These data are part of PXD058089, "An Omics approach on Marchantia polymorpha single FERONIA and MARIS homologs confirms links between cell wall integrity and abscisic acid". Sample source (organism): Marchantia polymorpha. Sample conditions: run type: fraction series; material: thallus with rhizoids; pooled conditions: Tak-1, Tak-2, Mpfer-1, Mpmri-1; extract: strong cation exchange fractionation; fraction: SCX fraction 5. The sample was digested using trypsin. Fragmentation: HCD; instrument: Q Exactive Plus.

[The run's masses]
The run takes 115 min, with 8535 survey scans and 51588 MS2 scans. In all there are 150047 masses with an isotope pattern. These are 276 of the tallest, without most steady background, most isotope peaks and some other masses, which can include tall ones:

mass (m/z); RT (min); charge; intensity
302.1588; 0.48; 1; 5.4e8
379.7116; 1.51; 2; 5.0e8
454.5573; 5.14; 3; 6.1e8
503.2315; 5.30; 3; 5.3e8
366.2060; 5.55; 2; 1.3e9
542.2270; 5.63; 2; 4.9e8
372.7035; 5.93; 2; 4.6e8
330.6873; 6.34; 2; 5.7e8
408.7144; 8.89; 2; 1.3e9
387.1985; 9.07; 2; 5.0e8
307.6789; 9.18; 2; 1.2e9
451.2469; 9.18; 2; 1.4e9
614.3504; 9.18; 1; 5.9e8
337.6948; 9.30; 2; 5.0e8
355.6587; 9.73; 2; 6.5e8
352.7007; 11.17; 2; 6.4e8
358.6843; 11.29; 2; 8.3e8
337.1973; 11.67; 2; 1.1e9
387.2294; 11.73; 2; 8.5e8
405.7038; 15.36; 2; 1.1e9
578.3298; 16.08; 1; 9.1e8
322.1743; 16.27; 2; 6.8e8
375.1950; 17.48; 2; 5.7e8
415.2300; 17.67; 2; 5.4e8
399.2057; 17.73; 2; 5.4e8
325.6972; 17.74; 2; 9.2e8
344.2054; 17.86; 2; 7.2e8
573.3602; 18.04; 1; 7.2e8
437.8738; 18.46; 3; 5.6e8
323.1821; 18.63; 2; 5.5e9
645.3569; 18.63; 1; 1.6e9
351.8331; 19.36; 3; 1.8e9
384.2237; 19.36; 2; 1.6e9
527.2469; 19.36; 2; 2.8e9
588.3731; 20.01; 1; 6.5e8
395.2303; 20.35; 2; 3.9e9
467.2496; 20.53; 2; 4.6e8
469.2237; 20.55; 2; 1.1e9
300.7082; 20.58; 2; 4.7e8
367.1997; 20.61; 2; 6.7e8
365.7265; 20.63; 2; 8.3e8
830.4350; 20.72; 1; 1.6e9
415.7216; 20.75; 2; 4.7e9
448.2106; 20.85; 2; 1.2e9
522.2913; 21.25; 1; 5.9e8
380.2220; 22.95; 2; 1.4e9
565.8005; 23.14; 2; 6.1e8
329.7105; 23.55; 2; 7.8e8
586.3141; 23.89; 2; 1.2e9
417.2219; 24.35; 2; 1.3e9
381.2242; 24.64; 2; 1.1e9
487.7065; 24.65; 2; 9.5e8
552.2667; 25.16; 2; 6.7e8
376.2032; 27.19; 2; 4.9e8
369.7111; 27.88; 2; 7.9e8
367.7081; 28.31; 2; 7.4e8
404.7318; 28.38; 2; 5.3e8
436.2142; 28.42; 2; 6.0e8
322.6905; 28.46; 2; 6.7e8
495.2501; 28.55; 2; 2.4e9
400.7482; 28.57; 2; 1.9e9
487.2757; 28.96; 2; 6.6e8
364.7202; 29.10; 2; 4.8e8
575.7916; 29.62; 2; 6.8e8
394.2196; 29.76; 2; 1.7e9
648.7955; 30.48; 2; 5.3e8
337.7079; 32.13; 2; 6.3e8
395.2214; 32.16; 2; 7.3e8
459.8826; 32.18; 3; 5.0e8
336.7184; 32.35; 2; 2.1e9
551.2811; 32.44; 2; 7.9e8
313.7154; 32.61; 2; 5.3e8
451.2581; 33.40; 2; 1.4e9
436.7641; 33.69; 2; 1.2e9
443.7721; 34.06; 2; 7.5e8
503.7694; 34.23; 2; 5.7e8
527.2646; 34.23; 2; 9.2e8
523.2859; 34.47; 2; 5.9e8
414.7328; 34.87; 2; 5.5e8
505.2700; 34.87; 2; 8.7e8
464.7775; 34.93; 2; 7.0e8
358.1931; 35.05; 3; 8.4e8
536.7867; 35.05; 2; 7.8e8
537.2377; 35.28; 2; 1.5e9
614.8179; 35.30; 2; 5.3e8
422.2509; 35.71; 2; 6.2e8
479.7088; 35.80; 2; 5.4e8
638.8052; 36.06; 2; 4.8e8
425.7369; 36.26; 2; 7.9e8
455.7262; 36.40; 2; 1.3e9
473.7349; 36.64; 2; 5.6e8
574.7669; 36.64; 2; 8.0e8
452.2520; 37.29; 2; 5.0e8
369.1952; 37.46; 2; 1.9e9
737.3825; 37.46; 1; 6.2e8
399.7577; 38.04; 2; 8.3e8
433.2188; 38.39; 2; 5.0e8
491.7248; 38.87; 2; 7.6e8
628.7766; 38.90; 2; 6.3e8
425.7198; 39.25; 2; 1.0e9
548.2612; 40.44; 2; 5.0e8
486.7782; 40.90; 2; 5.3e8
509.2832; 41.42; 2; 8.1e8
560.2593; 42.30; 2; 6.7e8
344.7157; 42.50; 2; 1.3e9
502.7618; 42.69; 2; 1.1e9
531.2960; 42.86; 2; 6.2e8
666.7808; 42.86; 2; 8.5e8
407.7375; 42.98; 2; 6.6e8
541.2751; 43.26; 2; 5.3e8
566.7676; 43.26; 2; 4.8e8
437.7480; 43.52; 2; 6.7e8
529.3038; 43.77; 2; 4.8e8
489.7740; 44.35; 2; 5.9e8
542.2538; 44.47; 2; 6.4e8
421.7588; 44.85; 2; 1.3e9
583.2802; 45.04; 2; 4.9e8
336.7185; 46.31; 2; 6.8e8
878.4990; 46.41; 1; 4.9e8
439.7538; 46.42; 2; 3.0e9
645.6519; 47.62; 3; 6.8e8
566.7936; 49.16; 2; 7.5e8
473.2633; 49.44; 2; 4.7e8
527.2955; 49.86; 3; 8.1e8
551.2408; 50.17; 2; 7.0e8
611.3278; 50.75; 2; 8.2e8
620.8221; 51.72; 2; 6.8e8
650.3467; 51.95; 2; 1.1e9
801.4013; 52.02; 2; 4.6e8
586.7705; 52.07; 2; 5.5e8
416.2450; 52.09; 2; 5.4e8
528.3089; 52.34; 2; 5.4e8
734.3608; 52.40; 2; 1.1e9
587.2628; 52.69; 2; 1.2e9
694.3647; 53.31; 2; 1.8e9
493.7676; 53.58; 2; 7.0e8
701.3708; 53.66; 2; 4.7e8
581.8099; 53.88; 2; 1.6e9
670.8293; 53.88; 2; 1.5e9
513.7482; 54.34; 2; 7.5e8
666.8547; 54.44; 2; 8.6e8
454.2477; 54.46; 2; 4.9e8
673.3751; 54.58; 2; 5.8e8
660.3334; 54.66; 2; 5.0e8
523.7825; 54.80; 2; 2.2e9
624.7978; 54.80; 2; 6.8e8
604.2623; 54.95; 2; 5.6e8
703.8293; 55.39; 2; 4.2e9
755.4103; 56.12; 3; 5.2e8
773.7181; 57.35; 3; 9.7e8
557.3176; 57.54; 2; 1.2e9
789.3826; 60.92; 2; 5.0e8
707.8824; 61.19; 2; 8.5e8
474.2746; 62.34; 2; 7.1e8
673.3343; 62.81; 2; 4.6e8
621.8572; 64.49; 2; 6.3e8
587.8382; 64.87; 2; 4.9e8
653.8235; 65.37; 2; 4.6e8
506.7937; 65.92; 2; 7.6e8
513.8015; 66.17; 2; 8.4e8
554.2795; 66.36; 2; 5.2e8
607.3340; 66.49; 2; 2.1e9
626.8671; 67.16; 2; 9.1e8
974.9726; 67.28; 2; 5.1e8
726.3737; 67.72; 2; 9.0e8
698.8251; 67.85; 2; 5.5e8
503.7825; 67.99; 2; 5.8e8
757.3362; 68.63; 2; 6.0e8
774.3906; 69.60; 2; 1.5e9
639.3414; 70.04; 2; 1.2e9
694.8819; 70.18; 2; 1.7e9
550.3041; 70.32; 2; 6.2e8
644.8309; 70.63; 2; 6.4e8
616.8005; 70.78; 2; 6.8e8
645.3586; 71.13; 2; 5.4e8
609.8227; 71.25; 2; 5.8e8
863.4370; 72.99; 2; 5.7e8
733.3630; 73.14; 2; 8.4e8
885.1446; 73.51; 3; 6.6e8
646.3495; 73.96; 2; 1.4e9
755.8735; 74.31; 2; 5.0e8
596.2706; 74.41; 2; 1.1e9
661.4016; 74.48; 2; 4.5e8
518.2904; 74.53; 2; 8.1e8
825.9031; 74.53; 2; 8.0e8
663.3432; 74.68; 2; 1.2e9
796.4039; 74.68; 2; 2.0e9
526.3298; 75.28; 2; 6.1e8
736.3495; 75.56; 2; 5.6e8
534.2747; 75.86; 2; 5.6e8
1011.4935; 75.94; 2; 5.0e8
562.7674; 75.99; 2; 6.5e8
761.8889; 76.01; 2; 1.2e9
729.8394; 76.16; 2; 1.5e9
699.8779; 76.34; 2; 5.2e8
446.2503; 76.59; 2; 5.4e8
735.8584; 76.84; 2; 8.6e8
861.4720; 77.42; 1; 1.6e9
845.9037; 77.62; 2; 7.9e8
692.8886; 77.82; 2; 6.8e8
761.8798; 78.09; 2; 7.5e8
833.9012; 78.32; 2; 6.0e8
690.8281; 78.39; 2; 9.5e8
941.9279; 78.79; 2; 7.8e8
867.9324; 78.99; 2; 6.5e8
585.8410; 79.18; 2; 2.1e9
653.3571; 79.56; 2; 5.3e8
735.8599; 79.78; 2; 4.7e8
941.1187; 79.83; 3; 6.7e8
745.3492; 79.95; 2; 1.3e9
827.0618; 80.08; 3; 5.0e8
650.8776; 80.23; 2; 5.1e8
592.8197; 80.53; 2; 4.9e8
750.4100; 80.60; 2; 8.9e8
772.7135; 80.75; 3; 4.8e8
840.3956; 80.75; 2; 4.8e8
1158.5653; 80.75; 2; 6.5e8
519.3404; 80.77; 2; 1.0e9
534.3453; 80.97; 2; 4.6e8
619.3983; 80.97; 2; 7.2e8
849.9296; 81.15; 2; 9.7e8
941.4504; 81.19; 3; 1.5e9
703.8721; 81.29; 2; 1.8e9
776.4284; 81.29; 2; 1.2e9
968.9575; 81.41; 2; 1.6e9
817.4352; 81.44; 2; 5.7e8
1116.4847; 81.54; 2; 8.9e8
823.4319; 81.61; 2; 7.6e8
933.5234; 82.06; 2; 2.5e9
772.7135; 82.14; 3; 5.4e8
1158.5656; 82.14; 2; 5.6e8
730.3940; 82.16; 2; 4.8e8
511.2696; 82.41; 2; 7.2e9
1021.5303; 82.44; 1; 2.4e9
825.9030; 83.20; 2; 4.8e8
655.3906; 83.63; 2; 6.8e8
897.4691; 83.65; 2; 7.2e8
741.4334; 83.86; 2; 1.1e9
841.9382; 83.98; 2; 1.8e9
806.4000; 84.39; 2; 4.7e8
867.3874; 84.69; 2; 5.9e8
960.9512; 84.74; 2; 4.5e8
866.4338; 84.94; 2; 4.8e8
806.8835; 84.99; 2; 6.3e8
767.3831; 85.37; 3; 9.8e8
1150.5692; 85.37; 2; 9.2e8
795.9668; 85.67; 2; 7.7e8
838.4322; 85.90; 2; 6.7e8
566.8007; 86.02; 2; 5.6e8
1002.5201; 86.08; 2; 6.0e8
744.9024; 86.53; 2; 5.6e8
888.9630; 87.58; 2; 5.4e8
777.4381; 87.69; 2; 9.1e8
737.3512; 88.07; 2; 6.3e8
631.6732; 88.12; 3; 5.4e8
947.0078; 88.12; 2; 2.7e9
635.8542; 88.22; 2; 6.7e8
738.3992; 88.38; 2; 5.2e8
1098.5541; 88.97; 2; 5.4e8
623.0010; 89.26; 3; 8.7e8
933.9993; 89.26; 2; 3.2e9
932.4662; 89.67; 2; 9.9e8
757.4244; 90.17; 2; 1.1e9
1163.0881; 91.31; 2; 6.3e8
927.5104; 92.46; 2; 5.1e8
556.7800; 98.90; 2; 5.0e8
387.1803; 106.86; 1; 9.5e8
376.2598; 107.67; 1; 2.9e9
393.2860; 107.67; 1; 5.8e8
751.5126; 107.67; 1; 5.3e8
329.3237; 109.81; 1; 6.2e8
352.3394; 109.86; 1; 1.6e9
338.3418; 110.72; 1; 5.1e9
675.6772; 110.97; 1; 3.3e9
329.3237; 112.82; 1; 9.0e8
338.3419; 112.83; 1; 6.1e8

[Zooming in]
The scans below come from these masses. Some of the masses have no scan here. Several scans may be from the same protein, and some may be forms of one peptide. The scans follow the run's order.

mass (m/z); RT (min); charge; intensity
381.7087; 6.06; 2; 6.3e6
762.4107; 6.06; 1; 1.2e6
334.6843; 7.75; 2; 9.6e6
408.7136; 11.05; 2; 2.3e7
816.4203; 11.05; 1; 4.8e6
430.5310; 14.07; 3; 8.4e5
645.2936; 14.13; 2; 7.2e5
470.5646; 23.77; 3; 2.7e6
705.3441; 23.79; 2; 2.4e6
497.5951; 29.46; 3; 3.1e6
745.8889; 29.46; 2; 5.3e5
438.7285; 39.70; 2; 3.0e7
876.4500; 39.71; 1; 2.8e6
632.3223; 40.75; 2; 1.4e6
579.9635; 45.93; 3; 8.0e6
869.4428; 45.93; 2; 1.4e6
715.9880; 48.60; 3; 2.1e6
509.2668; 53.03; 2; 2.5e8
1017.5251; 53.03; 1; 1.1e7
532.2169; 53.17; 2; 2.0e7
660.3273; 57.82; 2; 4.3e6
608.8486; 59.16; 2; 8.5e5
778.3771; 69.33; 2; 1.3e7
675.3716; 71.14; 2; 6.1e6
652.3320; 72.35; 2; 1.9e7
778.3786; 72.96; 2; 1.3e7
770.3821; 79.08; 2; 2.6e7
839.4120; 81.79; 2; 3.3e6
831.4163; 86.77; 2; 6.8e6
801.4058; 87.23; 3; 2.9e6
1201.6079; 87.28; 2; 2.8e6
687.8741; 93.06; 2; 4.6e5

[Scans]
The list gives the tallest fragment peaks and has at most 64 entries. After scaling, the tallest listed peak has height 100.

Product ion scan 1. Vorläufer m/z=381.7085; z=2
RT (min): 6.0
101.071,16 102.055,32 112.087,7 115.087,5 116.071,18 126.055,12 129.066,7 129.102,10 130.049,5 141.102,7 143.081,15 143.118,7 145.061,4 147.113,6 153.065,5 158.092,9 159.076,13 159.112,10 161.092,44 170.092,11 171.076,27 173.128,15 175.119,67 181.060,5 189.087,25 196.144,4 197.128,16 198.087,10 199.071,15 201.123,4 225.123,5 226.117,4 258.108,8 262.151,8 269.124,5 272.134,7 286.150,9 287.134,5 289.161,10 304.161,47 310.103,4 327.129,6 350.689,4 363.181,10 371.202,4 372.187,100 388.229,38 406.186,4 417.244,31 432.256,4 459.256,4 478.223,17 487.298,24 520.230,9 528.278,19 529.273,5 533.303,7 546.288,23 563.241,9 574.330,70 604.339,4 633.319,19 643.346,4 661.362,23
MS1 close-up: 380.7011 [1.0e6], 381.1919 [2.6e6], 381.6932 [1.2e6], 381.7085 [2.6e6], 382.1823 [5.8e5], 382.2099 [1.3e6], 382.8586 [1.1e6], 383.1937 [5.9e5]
Ranking:
1) TSSVVNR (prob. 99%)
Peak labels:
112.087,imm(R-17)
158.092,y1-17
161.092,a2
171.076,b2-18
175.119,y1
189.087,b2
258.108,b3-18
272.134,y2-17
289.161,y2
371.202,y3-17
388.229,y3
487.298,y4
574.330,y5
643.346,y6-18
661.362,y6

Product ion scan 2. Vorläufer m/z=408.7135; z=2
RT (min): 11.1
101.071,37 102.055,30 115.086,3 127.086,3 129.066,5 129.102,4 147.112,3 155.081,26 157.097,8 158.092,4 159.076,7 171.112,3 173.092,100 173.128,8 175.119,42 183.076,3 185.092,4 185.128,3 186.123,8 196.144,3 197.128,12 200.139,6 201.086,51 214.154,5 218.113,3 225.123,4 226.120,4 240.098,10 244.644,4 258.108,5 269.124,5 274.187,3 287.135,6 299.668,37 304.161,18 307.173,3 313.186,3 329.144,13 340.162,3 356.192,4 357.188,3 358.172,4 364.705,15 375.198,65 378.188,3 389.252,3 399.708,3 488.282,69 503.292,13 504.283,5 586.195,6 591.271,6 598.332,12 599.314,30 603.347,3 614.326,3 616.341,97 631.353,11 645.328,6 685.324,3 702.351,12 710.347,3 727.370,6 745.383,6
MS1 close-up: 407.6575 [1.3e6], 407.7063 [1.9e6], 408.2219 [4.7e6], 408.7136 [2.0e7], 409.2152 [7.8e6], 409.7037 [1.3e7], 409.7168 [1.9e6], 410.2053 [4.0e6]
Ranking:
1) AEQLAER (prob. 99%)
Peak labels:
101.071,imm(Q)
102.055,imm(E)
158.092,y1-17
173.092,a2
175.119,y1
183.076,b2-18
185.128,LA internal
201.086,b2
240.098,EQ-18 internal
244.644,y4^2+
258.108,EQ internal
287.135,y2-17
299.668,y5-18^2+
304.161,y2
313.186,QLA internal
329.144,b3
357.188,y3-18
358.172,y3-17
375.198,y3
399.708,p-18^2+
488.282,y4
598.332,y5-18
599.314,y5-17
616.341,y5
727.370,y6-18
745.383,y6

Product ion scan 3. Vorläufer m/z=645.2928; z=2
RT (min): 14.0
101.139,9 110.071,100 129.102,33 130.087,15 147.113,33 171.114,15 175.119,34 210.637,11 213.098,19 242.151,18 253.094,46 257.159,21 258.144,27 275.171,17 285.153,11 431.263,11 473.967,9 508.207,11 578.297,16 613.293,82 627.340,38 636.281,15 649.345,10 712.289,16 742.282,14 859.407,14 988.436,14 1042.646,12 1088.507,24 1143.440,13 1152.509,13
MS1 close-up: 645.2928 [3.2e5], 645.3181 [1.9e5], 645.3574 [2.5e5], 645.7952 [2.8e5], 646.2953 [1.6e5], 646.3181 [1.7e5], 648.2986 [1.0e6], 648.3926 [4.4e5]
Ranking:
1) HDDSSVAM(ox)GVQK (prob. 99%)
Peak labels:
110.071,imm(H)
129.102,y1-18
130.087,y1-17
147.113,y1
171.114,VA internal
253.094,b2
257.159,y2-18
258.144,y2-17
275.171,y2
285.153,GVQ internal
431.263,y4
508.207,b10^2+
578.297,y5
613.293,p-64^2+
636.281,p-18^2+
649.345,y6
712.289,b7
1152.509,y11

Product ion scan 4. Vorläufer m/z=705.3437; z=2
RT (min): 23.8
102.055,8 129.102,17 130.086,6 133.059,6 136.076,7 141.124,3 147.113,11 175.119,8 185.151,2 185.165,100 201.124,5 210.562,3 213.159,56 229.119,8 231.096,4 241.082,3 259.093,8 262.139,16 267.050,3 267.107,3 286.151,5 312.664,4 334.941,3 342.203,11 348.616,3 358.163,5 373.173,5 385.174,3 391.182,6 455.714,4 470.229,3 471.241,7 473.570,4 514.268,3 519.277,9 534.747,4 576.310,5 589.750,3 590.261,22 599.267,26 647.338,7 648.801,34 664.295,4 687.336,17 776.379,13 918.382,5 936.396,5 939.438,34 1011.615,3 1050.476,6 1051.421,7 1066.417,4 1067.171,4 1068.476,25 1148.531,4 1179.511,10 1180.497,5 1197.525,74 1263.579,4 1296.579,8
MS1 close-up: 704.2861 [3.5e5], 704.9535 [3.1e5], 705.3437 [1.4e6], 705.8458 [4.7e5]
Ranking:
1) IVEEYEQKEDK (prob. 99%)
Peak labels:
102.055,imm(E)
129.102,y1-18
130.086,y1-17
136.076,imm(Y)
147.113,y1
185.165,a2
201.124,VE-28 internal
213.159,b2
229.119,VE internal
231.096,EE-28 internal
241.082,EE-18 internal
259.093,EE internal
262.139,y2
342.203,b3
358.163,VEE internal
373.173,y3-18
391.182,y3
470.229,y7^2+
471.241,b4
519.277,y4
534.747,y8^2+
590.261,y9-18^2+
599.267,y9^2+
647.338,y5
648.801,y10^2+
776.379,y6
939.438,y7
1050.476,y8-18
1068.476,y8
1148.531,b9
1179.511,y9-18
1180.497,y9-17
1197.525,y9
1263.579,b10
1296.579,y10

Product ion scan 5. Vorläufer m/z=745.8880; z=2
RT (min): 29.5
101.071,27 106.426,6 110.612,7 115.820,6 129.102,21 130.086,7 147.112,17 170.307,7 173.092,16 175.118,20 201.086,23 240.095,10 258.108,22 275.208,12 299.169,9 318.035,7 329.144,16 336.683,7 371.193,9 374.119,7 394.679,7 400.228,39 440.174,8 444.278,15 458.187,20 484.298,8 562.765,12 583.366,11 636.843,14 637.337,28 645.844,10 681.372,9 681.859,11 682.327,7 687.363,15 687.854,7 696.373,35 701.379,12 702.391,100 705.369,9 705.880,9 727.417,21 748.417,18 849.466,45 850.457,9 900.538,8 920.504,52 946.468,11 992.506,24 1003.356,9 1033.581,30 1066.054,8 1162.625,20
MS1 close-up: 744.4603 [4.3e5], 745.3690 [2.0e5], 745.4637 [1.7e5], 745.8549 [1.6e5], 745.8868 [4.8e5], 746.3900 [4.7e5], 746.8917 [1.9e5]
Ranking:
1) AEQELATSASEVKK (prob. 99%)
Peak labels:
101.071,imm(Q)
129.102,y1-18
130.086,y1-17
147.112,y1
173.092,a2
201.086,b2
275.208,y2
329.144,b3
371.193,QEL internal
440.174,b4-18
458.187,b4
636.843,y12-18^2+
637.337,y12-17^2+
645.844,y12^2+
748.417,y7
849.466,y8
920.504,y9
1033.581,y10
1162.625,y11

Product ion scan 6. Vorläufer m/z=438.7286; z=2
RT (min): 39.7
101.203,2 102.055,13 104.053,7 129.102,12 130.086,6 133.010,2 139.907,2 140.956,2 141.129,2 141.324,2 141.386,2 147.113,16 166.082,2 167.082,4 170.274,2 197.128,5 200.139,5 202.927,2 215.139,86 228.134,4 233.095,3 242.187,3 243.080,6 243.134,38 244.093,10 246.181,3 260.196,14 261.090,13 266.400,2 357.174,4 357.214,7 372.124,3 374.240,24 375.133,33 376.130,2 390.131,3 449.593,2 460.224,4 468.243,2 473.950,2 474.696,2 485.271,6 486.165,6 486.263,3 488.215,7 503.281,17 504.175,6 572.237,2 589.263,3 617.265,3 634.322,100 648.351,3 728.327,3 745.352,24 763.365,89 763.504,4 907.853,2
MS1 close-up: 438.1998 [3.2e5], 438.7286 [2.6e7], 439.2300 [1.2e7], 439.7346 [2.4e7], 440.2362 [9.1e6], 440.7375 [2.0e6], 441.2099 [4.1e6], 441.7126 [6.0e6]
Ranking:
1) IEMENLK (prob. 95%)
Peak labels:
102.055,imm(E)
104.053,imm(M)
129.102,y1-18
130.086,y1-17
147.113,y1
200.139,NL-28 internal
215.139,a2
228.134,NL internal
233.095,EM-28 internal
242.187,y2-18
243.080,EM-18 internal
243.134,b2
244.093,EN internal
260.196,y2
261.090,EM internal
357.174,ENL internal
357.214,y3-17
372.124,EME-18 internal
374.240,y3
375.133,MEN internal
390.131,EME internal
485.271,y4-18
488.215,MENL internal
503.281,y4
504.175,EMEN internal
634.322,y5
745.352,y6-18
763.365,y6

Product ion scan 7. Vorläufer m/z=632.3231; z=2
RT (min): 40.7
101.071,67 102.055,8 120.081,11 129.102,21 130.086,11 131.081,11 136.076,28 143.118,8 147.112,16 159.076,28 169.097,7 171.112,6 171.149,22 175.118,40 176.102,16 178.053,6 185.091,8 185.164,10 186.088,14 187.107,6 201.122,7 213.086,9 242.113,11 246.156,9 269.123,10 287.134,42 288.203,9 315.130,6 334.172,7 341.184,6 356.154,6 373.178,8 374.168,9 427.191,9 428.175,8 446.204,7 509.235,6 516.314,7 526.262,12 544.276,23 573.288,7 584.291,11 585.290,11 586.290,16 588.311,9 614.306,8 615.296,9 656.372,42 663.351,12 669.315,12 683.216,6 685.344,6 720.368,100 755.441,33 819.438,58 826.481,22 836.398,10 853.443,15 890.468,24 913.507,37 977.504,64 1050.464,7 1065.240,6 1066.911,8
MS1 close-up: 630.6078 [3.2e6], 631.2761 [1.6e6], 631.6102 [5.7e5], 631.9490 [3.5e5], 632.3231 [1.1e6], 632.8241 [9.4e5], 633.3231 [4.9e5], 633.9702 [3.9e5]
Ranking:
1) TGQSAVGM(ox)EVLR (prob. 99%)
Peak labels:
101.071,imm(Q)
102.055,imm(E)
131.081,a2
143.118,AV-28 internal
159.076,b2
171.112,AV internal
175.118,y1
186.088,GQ internal
269.123,b3-18
287.134,b3
288.203,y2
356.154,b4-18
374.168,b4
427.191,b5-18
428.175,b5-17
516.314,y4
526.262,b6-18
544.276,b6
573.288,y11-17^2+
656.372,y6-64
663.351,y5
720.368,y6
755.441,y7-64
819.438,y7
826.481,y8-64
890.468,y8
913.507,y9-64
977.504,y9

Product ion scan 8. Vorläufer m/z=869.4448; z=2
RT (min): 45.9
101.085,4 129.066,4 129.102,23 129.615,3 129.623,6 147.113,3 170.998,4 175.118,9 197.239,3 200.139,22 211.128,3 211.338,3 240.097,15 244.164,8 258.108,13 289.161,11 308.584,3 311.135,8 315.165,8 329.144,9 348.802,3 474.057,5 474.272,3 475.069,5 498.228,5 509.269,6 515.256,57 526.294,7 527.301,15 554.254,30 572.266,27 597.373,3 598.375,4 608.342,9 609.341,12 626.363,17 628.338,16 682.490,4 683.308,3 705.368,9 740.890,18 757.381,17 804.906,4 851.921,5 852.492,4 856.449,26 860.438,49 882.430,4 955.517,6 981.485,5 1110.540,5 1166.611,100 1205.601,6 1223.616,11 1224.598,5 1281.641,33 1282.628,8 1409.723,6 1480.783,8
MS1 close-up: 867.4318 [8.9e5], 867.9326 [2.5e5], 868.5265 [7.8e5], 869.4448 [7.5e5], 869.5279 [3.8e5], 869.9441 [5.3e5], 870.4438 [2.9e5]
Ranking:
1) EQAKDPNVVEIPENR (prob. 99%)
Peak labels:
175.118,y1
200.139,AK internal
240.097,b2-18
258.108,b2
289.161,y2
311.135,b3-18
315.165,AKD internal
329.144,b3
498.228,y4-17
515.256,y4
554.254,b5-18
572.266,b5
628.338,y5
705.368,y12^2+
740.890,y13^2+
757.381,y6
856.449,y7
860.438,p-18^2+
882.430,b8
955.517,y8
1110.540,b10
1166.611,y10
1205.601,b11-18
1223.616,b11
1281.641,y11
1409.723,y12
1480.783,y13

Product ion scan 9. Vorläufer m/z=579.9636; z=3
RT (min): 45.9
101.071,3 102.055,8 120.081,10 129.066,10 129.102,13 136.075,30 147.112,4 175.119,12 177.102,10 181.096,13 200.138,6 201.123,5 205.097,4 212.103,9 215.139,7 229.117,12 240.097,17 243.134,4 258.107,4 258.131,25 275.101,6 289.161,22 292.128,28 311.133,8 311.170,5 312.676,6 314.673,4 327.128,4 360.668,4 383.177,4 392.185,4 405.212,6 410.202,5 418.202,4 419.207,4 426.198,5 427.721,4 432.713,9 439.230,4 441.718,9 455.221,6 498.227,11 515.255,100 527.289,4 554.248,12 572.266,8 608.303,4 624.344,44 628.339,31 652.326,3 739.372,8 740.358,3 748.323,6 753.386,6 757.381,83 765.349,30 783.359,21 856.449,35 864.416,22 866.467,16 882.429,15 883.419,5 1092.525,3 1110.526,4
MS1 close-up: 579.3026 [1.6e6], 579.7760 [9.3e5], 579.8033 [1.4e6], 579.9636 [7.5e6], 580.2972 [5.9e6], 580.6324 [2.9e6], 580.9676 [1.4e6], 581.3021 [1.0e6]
The same neutral mass as scan 8, in a different charge state and at about the same time. The peaks in common include that scan's b5, b8, y1, y2, y4, y5, y6 and y7.
Ranking:
1) EQAKDPNVVEIPENR (prob. 99%)
Peak labels:
101.071,imm(Q)
102.055,a1
175.119,y1
200.138,AK internal
201.123,VE-28 internal
212.103,PN internal
215.139,EI-28 internal
229.117,VE internal
240.097,b2-18
243.134,EI internal
258.107,b2
258.131,y4^2+
289.161,y2
311.133,b3-18
311.170,PNV internal
314.673,y5^2+
327.128,DPN internal
383.177,b7-18^2+
392.185,b7^2+
418.202,y3
426.198,DPNV internal
432.713,b8-18^2+
439.230,b4-18
441.718,b8^2+
455.221,KDPN internal
498.227,y4-17
515.255,y4
572.266,b5
628.339,y5
652.326,b12-17^2+
739.372,y6-18
740.358,y6-17
757.381,y6
765.349,b7-18
783.359,b7
856.449,y7
864.416,b8-18
882.429,b8
1092.525,b10-18

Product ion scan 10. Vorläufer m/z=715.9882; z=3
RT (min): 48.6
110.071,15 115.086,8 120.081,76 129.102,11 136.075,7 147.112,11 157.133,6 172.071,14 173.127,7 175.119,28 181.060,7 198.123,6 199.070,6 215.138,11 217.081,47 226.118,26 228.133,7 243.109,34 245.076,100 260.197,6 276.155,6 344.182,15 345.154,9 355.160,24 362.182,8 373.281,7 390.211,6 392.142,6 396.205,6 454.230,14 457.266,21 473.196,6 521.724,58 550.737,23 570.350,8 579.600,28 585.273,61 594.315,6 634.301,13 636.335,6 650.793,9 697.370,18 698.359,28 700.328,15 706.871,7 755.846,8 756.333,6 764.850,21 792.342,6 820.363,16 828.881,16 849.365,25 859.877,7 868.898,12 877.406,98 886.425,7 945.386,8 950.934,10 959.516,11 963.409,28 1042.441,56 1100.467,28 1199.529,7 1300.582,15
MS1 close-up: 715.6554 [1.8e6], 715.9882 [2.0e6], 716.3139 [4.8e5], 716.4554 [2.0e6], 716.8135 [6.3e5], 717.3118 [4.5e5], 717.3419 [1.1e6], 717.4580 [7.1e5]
Ranking:
1) DEFPQEVTVHNGGSEESQR via the M+1 peak (prob. 99%)
Peak labels:
110.071,imm(H)
120.081,imm(F)
172.071,NG internal
175.119,y1
198.123,PQ-28 internal
217.081,a2
226.118,PQ internal
245.076,b2
355.160,PQE internal
390.211,y3
392.142,b3
454.230,PQEV internal
473.196,y9-18^2+
550.737,y10^2+
585.273,y16^3+
650.793,y12^2+
700.328,y13^2+
755.846,y14-18^2+
756.333,y14-17^2+
764.850,y14^2+
792.342,y7
820.363,y15-17^2+
828.881,y15^2+
849.365,y8
868.898,y16-17^2+
877.406,y16^2+
945.386,y9-18
950.934,y17^2+
963.409,y9
1100.467,y10
1199.529,y11
1300.582,y12

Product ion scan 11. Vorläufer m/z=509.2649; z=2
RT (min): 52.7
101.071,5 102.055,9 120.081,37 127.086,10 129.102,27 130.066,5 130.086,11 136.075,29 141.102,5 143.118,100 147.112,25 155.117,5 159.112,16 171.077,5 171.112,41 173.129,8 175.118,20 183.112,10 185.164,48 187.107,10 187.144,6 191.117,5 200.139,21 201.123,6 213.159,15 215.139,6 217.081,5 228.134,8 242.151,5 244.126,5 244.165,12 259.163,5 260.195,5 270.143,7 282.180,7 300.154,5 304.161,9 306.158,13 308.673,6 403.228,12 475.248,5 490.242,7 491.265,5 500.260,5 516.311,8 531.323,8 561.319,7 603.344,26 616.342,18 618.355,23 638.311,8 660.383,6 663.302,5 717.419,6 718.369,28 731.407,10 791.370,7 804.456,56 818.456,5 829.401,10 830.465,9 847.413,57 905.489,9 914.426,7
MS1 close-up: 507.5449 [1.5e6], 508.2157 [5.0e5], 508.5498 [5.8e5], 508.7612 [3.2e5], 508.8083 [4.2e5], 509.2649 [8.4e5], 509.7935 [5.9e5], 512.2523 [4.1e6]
Ranking:
1) GIEDSLVER (prob. 99%)
Peak labels:
102.055,imm(E)
143.118,a2
171.112,b2
175.118,y1
300.154,b3
304.161,y2
403.228,y3
500.260,p-18^2+
516.311,y4
603.344,y5
718.369,y6
829.401,y7-18
847.413,y7

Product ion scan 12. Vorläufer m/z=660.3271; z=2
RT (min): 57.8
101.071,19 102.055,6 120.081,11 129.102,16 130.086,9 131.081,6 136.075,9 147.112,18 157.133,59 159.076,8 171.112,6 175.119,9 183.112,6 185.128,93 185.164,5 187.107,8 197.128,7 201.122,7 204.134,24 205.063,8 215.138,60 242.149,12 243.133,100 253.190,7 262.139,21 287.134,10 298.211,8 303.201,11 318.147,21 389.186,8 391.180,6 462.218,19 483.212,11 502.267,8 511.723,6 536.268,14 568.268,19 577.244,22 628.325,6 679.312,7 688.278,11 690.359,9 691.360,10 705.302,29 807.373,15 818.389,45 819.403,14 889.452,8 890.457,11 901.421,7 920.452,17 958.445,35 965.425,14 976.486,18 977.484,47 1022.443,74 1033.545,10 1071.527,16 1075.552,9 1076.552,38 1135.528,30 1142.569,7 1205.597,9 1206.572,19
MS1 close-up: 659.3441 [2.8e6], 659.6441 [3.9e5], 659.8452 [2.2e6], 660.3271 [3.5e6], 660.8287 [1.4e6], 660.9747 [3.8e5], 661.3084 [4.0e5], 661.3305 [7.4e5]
Ranking:
1) IALGM(ox)IQDAEDK (prob. 99%)
Peak labels:
101.071,imm(Q)
102.055,imm(E)
129.102,y1-18
130.086,y1-17
147.112,y1
157.133,a2
171.112,LG internal
185.128,b2
205.063,GM(ox) internal
242.149,IQ internal
262.139,y2
298.211,b3
318.147,LGM(ox) internal
389.186,M(ox)IQ internal
391.180,y3
462.218,y4
483.212,y8^2+
502.267,b5
511.723,y9^2+
536.268,y10-64^2+
568.268,y10^2+
577.244,y5
688.278,y6-17
705.302,y6
818.389,y7
901.421,y8-64
958.445,y9-64
965.425,y8
1022.443,y9
1071.527,y10-64
1135.528,y10
1142.569,y11-64
1206.572,y11
Probably mixed in: IEVSAQNSWVGK (2+, m/z 659.34): y2 204.134, b2 243.133, y3 303.201, b6 628.325, y6 690.359, y8 889.452, y9 976.486, y10 1075.552

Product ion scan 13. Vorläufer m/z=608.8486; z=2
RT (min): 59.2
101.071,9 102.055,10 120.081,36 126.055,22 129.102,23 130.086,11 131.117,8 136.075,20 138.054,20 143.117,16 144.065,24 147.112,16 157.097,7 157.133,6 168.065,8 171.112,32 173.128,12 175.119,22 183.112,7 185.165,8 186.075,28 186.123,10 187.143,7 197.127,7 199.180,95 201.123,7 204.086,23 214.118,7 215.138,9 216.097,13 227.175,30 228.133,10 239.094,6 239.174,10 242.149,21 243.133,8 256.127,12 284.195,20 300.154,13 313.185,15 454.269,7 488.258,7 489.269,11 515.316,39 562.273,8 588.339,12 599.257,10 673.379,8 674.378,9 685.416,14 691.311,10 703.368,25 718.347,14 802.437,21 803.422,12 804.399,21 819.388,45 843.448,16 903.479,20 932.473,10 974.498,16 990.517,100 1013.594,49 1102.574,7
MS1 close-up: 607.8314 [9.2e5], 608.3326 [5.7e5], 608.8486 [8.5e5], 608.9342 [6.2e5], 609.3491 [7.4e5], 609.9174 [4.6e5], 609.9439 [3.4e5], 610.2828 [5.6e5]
Ranking:
1) LISTVDNSIVR (prob. 95%)
Peak labels:
175.119,y1
199.180,a2
227.175,b2
588.339,y5
703.368,y6
802.437,y7
903.479,y8
990.517,y9

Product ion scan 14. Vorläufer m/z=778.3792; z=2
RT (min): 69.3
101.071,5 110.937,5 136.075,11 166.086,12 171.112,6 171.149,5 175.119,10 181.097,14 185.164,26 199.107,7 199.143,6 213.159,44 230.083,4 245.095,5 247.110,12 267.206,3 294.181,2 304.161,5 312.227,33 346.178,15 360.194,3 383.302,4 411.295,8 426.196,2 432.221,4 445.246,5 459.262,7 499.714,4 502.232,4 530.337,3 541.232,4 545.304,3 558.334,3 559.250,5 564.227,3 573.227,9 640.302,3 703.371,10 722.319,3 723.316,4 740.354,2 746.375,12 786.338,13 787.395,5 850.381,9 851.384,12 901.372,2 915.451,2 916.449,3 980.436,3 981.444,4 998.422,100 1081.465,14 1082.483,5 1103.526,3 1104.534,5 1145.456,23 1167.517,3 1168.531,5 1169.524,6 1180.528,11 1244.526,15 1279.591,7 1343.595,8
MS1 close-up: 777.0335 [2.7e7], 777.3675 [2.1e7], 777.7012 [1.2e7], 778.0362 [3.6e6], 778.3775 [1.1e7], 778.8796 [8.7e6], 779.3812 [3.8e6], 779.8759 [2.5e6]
Ranking:
1) VIVVM(ox)PDTYSMER (prob. 99%)
Peak labels:
136.075,imm(Y)
171.149,VV-28 internal
175.119,y1
185.164,a2
199.143,VV internal
213.159,b2
245.095,M(ox)P internal
247.110,VM(ox) internal
304.161,y2
312.227,b3
346.178,VVM(ox) internal
383.302,a4
411.295,b4
459.262,IVVM(ox) internal
499.714,y8^2+
530.337,a5
541.232,y9-64^2+
558.334,b5
564.227,y9-18^2+
573.227,y9^2+
746.375,p-64^2+
786.338,y6
901.372,y7
998.422,y8
1081.465,y9-64
1145.456,y9
1180.528,y10-64
1244.526,y10
1279.591,y11-64
1343.595,y11

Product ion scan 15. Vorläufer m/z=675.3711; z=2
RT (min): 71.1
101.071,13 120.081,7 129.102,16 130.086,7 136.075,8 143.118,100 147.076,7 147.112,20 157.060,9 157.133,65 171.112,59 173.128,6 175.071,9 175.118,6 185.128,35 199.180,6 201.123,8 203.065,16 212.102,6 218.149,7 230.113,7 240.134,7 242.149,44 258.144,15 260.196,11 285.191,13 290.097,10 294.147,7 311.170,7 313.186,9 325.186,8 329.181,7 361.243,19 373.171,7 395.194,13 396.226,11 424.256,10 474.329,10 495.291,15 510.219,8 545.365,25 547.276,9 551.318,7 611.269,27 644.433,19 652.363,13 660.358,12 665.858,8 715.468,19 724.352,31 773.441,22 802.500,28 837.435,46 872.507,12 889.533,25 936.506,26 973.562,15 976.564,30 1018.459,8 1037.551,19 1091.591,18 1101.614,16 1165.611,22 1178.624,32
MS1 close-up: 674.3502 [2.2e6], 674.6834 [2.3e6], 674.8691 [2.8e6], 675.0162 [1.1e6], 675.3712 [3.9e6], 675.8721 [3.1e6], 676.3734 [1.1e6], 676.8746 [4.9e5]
Ranking:
1) ALGATVLITDTM(ox)K (prob. 99%)
Peak labels:
129.102,y1-18
130.086,y1-17
147.112,y1
157.133,a2
185.128,b2
212.102,GAT-18 internal
230.113,GAT internal
242.149,b3
285.191,a4
294.147,y2
313.186,b4
329.181,GATV internal
395.194,y3
396.226,b5-18
495.291,b6-18
510.219,y4
611.269,y5
660.358,y6-64
724.352,y6
773.441,y7-64
837.435,y7
872.507,y8-64
936.506,y8
1037.551,y9
1101.614,y11-64
1165.611,y11

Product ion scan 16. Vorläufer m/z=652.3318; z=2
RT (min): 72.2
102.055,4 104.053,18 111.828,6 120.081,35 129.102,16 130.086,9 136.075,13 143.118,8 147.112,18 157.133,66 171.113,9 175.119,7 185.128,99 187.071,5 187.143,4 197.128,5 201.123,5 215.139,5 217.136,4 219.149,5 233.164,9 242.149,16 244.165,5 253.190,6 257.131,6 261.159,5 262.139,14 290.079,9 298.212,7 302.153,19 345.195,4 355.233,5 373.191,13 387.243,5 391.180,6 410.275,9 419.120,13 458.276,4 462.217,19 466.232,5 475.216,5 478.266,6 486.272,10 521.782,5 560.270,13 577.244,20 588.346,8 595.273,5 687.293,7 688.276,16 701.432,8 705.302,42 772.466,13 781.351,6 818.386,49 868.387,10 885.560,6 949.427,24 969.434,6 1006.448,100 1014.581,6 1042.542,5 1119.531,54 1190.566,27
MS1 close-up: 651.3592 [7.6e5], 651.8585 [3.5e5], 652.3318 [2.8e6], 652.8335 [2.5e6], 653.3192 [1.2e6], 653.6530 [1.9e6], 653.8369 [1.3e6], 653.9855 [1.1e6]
Compared with scan 12, the neutral mass is about 15.99 Da lighter. Shared peaks include scan 12's b3, y1, y2, y3, y4, y5, y6 and y7. Moved by the same mass, divided by the ion's charge: scan 12's b5 to 486.272, y8 to 949.427, y8^2+ to 475.216, y9 to 1006.448, y10 to 1119.531.
Ranking:
1) IALGMIQDAEDK (prob. 99%)
Peak labels:
102.055,imm(E)
104.053,imm(M)
129.102,y1-18
130.086,y1-17
143.118,LG-28 internal
147.112,y1
157.133,a2
171.113,LG internal
185.128,b2
187.071,DA internal
242.149,IQ internal
262.139,y2
298.212,b3
302.153,LGM internal
355.233,b4
373.191,MIQ internal
391.180,y3
458.276,a5
462.217,y4
475.216,y8^2+
486.272,b5
560.270,y10^2+
577.244,y5
687.293,y6-18
688.276,y6-17
705.302,y6
818.386,y7
949.427,y8
1006.448,y9
1119.531,y10
1190.566,y11

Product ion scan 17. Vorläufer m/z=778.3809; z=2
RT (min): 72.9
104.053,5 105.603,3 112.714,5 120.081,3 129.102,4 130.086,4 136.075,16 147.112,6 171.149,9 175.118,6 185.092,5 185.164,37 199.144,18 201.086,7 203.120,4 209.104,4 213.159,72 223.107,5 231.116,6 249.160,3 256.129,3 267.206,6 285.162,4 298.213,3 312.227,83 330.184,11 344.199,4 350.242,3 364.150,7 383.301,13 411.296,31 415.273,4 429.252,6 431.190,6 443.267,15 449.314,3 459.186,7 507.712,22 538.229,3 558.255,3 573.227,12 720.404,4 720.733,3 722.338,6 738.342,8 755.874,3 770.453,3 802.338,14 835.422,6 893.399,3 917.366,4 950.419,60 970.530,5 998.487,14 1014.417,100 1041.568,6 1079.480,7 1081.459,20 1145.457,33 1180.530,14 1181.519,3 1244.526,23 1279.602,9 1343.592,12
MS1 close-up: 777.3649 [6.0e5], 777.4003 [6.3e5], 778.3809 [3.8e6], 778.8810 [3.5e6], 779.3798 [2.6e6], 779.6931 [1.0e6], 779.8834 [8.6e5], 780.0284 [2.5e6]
The same precursor as scan 14, but 4 min later. A modification may sit on another residue here, which would move the fragments between the two sites. Shared peaks include scan 14's b2, b3, b4, y1, y9, y9^2+, y10 and y11.
Ranking:
1) VIVVMPDTYSM(ox)ER (prob. 99%)
Peak labels:
104.053,imm(M)
136.075,imm(Y)
171.149,VV-28 internal
175.118,y1
185.164,a2
199.144,VV internal
203.120,VM-28 internal
213.159,b2
231.116,VM internal
312.227,b3
330.184,VVM internal
383.301,a4
411.296,b4
443.267,IVVM internal
459.186,y7^2+
507.712,y8^2+
538.229,y4
573.227,y9^2+
738.342,y6-64
802.338,y6
917.366,y7
950.419,y8-64
1014.417,y8
1081.459,y9-64
1145.457,y9
1180.530,y10-64
1244.526,y10
1279.602,y11-64
1343.592,y11

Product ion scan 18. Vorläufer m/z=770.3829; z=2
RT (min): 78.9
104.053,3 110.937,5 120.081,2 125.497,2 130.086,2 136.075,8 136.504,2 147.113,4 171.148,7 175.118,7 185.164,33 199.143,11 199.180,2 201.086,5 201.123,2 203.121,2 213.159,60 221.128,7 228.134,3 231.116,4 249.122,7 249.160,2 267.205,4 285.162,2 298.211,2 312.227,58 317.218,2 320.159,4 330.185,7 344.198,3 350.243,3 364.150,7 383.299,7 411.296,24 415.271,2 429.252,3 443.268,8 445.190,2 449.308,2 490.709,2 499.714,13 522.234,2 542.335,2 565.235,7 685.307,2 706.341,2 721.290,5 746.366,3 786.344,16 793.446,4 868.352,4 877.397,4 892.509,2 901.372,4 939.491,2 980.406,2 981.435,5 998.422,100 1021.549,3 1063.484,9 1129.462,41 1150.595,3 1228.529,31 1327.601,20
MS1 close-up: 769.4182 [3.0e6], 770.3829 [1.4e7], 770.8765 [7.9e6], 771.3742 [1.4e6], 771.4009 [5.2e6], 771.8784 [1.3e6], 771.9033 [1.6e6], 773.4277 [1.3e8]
Relative to scan 14, the neutral mass is about 15.99 Da lighter. The peaks in common include that scan's b2, b3, b4, y1, y6, y7, y8 and y8^2+. Shifted by that mass, divided by the ion's charge: scan 14's b5 to 542.335, y9 to 1129.462, y9^2+ to 565.235, y10 to 1228.529, y11 to 1327.601.
Ranking:
1) VIVVMPDTYSMER (prob. 99%)
Peak labels:
104.053,imm(M)
136.075,imm(Y)
171.148,VV-28 internal
175.118,y1
185.164,a2
199.143,VV internal
203.121,VM-28 internal
213.159,b2
231.116,VM internal
312.227,b3
330.185,VVM internal
383.299,a4
411.296,b4
443.268,IVVM internal
490.709,y8-18^2+
499.714,y8^2+
522.234,y4
542.335,b5
565.235,y9^2+
786.344,y6
901.372,y7
980.406,y8-18
998.422,y8
1129.462,y9
1228.529,y10
1327.601,y11
Probably mixed in: TFAAEEVSSM(ox)VLIK (2+, m/z 770.90): y1 147.113, b2 249.122, b3 320.159, y7 793.446, y8 892.509, y10 1150.595

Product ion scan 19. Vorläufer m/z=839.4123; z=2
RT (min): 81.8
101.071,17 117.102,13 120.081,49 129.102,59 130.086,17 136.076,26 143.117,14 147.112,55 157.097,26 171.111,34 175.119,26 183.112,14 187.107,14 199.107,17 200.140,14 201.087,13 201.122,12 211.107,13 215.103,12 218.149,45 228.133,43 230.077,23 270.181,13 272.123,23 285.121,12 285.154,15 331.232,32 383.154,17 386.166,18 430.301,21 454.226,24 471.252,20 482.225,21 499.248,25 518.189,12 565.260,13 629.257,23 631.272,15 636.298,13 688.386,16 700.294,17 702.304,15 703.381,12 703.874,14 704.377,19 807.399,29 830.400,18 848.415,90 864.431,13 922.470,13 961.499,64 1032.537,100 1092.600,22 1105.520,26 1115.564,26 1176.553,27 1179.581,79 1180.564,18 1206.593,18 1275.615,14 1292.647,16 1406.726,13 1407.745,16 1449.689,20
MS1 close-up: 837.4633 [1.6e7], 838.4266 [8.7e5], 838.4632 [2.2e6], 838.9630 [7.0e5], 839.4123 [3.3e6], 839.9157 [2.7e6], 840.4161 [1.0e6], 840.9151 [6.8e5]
Ranking:
1) GVDNLM(ox)AIC(cam)EEVIAK (prob. 99%)
Peak labels:
129.102,a2
130.086,y1-17
147.112,y1
157.097,b2
187.107,VD-28 internal
200.140,y2-18
201.122,y2-17
215.103,VD internal
218.149,y2
228.133,NL internal
230.077,DN internal
272.123,b3
331.232,y3
386.166,b4
430.301,y4
471.252,a5
482.225,b5-17
499.248,b5
518.189,C(cam)EEV internal
629.257,b6-17
688.386,y6
700.294,b7-17
830.400,b8
848.415,y7
961.499,y8
1032.537,y9
1179.581,y10
1275.615,y11-17
1292.647,y11

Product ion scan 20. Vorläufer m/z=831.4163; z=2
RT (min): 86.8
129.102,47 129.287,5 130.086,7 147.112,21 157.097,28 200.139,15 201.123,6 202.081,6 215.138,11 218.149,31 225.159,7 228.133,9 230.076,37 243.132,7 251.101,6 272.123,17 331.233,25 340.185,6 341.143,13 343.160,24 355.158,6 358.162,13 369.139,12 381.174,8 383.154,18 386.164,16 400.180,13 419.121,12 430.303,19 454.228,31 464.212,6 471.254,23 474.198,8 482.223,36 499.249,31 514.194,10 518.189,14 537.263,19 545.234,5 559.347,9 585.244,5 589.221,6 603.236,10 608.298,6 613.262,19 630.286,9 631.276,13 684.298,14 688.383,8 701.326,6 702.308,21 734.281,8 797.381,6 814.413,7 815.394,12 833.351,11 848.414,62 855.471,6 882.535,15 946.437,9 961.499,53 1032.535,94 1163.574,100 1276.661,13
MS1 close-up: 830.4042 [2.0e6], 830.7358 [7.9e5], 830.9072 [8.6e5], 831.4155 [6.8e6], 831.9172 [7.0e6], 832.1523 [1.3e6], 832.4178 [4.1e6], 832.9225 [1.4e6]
Relative to scan 19, the neutral mass is about 15.99 Da lighter. Shared peaks include scan 19's y1, y2, y3, y4, y6, y7, y8 and y9. Shifted by that mass: scan 19's b8 to 814.413, y10 to 1163.574, y11 to 1276.661.
Ranking:
1) GVDNLMAIC(cam)EEVIAK (prob. 99%)
Peak labels:
129.102,a2
130.086,y1-17
147.112,y1
157.097,b2
200.139,y2-18
201.123,y2-17
202.081,DN-28 internal
218.149,y2
228.133,NL internal
230.076,DN internal
272.123,b3
331.233,y3
343.160,DNL internal
358.162,EEV internal
369.139,b4-17
386.164,b4
419.121,C(cam)EE internal
430.303,y4
471.254,a5
474.198,DNLM internal
482.223,b5-17
499.249,b5
518.189,C(cam)EEV internal
559.347,y5
613.262,b6-17
630.286,b6
684.298,b7-17
688.383,y6
701.326,b7
797.381,b8-17
814.413,b8
848.414,y7
961.499,y8
1032.535,y9
1163.574,y10
1276.661,y11

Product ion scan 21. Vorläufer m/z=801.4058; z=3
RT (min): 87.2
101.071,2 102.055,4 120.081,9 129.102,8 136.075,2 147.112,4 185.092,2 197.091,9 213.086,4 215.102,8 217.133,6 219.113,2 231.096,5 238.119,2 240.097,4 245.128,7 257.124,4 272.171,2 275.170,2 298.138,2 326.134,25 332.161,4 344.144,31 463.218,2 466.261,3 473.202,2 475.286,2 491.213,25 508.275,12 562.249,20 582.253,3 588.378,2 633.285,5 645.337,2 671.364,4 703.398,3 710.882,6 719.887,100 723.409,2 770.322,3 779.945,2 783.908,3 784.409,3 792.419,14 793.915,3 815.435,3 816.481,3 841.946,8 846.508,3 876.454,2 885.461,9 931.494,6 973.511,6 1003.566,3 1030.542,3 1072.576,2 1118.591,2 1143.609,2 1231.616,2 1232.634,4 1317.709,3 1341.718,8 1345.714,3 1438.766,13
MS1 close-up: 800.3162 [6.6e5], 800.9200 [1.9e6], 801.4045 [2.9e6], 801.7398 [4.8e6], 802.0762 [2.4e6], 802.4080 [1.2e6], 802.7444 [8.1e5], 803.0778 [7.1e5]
Ranking:
1) (ac)-ATEFAASPFPPTAVSAGLHPTYK (prob. 99%)
Peak labels:
102.055,imm(E)
120.081,imm(F)
129.102,y1-18
136.075,imm(Y)
147.112,y1
185.092,SP internal
197.091,b2-18
213.086,TE-18 internal
215.102,b2
217.133,PF-28 internal
219.113,FA internal
231.096,TE internal
245.128,PF internal
326.134,b3-18
332.161,SPF internal
344.144,b3
463.218,a4
466.261,PPTAV internal
473.202,b4-18
491.213,b4
508.275,y4
562.249,b5
633.285,b6
645.337,y5
671.364,y13^2+
710.882,y14-18^2+
719.887,y14^2+
784.409,y15-18^2+
815.435,y7
841.946,y16^2+
876.454,y17-18^2+
885.461,y17^2+
973.511,y9
1072.576,y10
1143.609,y11
1341.718,y13
1438.766,y14

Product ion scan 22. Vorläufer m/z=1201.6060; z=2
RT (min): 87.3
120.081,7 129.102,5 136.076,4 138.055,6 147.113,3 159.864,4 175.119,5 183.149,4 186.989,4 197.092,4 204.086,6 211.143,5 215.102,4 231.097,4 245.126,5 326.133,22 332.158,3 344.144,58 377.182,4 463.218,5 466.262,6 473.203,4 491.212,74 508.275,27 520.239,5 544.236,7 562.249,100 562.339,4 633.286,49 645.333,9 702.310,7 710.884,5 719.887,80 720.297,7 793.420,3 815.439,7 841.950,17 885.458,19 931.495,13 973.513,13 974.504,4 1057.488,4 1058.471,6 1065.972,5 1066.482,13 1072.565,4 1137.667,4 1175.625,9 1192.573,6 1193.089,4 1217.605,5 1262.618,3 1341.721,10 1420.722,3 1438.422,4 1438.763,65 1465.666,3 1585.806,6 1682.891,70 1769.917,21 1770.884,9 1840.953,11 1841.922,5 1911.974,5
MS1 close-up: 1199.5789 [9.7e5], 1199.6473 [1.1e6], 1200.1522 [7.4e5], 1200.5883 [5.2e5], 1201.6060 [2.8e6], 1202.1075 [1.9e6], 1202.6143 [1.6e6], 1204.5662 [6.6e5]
Same neutral mass as scan 21, at another charge and at about the same time. Shared peaks include that scan's y5, y7, y9, y13, y14, y14^2+, y16^2+ and y17^2+.
Ranking:
1) (ac)-ATEFAASPFPPTAVSAGLHPTYK (prob. 99%)
Peak labels:
120.081,imm(F)
129.102,y1-18
136.076,imm(Y)
147.113,y1
197.092,b2-18
215.102,b2
231.097,TE internal
245.126,PF internal
326.133,b3-18
332.158,SPF internal
344.144,b3
377.182,FAAS internal
463.218,a4
466.262,PPTAV internal
473.203,b4-18
491.212,b4
508.275,y4
544.236,b5-18
562.249,b5
633.286,b6
645.333,y5
702.310,b7-18
710.884,y14-18^2+
719.887,y14^2+
793.420,y15^2+
815.439,y7
841.950,y16^2+
885.458,y17^2+
973.513,y9
1193.089,p-17^2+
1341.721,y13
1438.763,y14
1682.891,y16
1769.917,y17
1840.953,y18

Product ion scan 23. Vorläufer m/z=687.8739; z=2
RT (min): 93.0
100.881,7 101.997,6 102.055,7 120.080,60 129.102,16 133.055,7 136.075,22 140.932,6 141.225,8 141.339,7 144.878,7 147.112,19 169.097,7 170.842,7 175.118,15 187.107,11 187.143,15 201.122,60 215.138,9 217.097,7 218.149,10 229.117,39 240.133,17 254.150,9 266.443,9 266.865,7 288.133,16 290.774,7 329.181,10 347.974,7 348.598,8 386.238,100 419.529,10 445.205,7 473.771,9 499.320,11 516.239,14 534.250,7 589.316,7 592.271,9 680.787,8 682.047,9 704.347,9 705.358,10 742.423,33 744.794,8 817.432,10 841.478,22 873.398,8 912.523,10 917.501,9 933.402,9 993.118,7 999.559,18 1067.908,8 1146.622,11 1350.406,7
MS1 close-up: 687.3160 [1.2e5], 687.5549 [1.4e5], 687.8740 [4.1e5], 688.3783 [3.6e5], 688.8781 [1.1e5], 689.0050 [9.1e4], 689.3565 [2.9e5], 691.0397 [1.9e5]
Ranking:
1) DIFSAVGWIPAAK (prob. 99%)
Peak labels:
120.080,imm(F)
129.102,y1-18
147.112,y1
169.097,PA internal
201.122,a2
218.149,y2
229.117,b2
240.133,PAA internal
386.238,y4
445.205,b4-18
499.320,y5
516.239,b5-18
534.250,b5
742.423,y7
841.478,y8
912.523,y9
999.559,y10
1146.622,y11

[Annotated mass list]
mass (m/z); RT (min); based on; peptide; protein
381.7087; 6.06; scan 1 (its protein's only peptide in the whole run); TSSVVNR; Post-GPI attachment to proteins factor 3 (A0A176VQQ6) (rests on one peptide)
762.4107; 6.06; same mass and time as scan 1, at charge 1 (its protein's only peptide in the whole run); TSSVVNR; Post-GPI attachment to proteins factor 3 (A0A176VQQ6) (rests on one peptide)
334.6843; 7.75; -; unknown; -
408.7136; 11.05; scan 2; AEQLAER; Uncharacterized protein (A0A176W470)
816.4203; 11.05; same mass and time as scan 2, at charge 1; AEQLAER; Uncharacterized protein (A0A176W470)
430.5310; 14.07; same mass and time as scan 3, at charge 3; HDDSSVAM(ox)GVQK; Major facilitator superfamily (MFS) profile domain-containing protein (A0A176W6J6)
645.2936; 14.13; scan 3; HDDSSVAM(ox)GVQK; Major facilitator superfamily (MFS) profile domain-containing protein (A0A176W6J6)
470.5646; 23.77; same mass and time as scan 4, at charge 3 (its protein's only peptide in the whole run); IVEEYEQKEDK; THIF-type NAD/FAD binding fold domain-containing protein (A0A176W7Q2) (rests on one peptide)
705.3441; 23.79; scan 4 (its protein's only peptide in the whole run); IVEEYEQKEDK; THIF-type NAD/FAD binding fold domain-containing protein (A0A176W7Q2) (rests on one peptide)
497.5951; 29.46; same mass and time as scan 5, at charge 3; AEQELATSASEVKK; Uncharacterized protein (A0A176W470)
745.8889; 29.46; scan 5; AEQELATSASEVKK; Uncharacterized protein (A0A176W470)
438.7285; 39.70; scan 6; IEMENLK; Cysteine synthase (A0A176WJR5)
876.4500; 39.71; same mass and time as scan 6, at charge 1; IEMENLK; Cysteine synthase (A0A176WJR5)
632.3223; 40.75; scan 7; TGQSAVGM(ox)EVLR; Major facilitator superfamily (MFS) profile domain-containing protein (A0A176W6J6)
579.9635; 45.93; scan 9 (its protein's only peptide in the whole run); EQAKDPNVVEIPENR; SKP1 component dimerisation domain-containing protein (A0A176VX57) (rests on one peptide)
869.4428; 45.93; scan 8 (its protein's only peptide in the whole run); EQAKDPNVVEIPENR; SKP1 component dimerisation domain-containing protein (A0A176VX57) (rests on one peptide)
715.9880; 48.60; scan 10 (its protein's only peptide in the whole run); DEFPQEVTVHNGGSEESQR via the M+1 peak; SKP1 component dimerisation domain-containing protein (A0A176VX57) (rests on one peptide)
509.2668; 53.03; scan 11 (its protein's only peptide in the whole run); GIEDSLVER; Fe2OG dioxygenase domain-containing protein (A0A176W5J5) (rests on one peptide)
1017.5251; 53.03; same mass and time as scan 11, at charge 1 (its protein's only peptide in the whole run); GIEDSLVER; Fe2OG dioxygenase domain-containing protein (A0A176W5J5) (rests on one peptide)
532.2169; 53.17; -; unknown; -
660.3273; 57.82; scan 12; IALGM(ox)IQDAEDK; Cysteine synthase (A0A176WJR5)
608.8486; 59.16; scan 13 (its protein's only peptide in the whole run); LISTVDNSIVR; Minichromosome loss protein Mcl1 middle region domain-containing protein (A0AAF6B808) (rests on one peptide)
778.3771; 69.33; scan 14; VIVVM(ox)PDTYSMER; Cysteine synthase (A0A176WJR5)
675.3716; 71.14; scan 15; ALGATVLITDTM(ox)K; Cysteine synthase (A0A176WJR5)
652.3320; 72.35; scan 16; IALGMIQDAEDK; Cysteine synthase (A0A176WJR5)
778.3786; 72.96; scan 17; VIVVMPDTYSM(ox)ER; Cysteine synthase (A0A176WJR5)
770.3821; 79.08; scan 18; VIVVMPDTYSMER; Cysteine synthase (A0A176WJR5)
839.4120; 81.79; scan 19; GVDNLM(ox)AIC(cam)EEVIAK; Cysteine synthase (A0A176WJR5)
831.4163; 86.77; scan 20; GVDNLMAIC(cam)EEVIAK; Cysteine synthase (A0A176WJR5)
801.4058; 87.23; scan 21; (ac)-ATEFAASPFPPTAVSAGLHPTYK; Cysteine synthase (A0A176WJR5)
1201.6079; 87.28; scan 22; (ac)-ATEFAASPFPPTAVSAGLHPTYK; Cysteine synthase (A0A176WJR5)
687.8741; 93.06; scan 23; DIFSAVGWIPAAK; Major facilitator superfamily (MFS) profile domain-containing protein (A0A176W6J6)

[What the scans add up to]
- Scans 2 and 5: 2 peptides of Uncharacterized protein (AXG93_3911s1130, A0A176W470). These scans cover residues 62-68 and 71-84 of its 109 residues.
- Scans 3, 7 and 23: 3 peptides of Major facilitator superfamily (MFS) profile domain-containing protein (AXG93_2202s1010, A0A176W6J6). These scans cover residues 2-13, 272-283 and 336-348 of its 571 residues.
- Scans 6, 12, 14, 15, 16, 17, 18, 19, 20, 21 and 22: 6 peptides of Cysteine synthase (AXG93_1200s1410, A0A176WJR5). These scans cover residues 2-24, 87-98, 131-143, 149-176 and 351-357 of its 371 residues.
- Scans 8, 9 and 10: 2 peptides of SKP1 component dimerisation domain-containing protein (AXG93_2016s1400, A0A176VX57). These scans cover residues 406-420 and 541-559 of its 581 residues.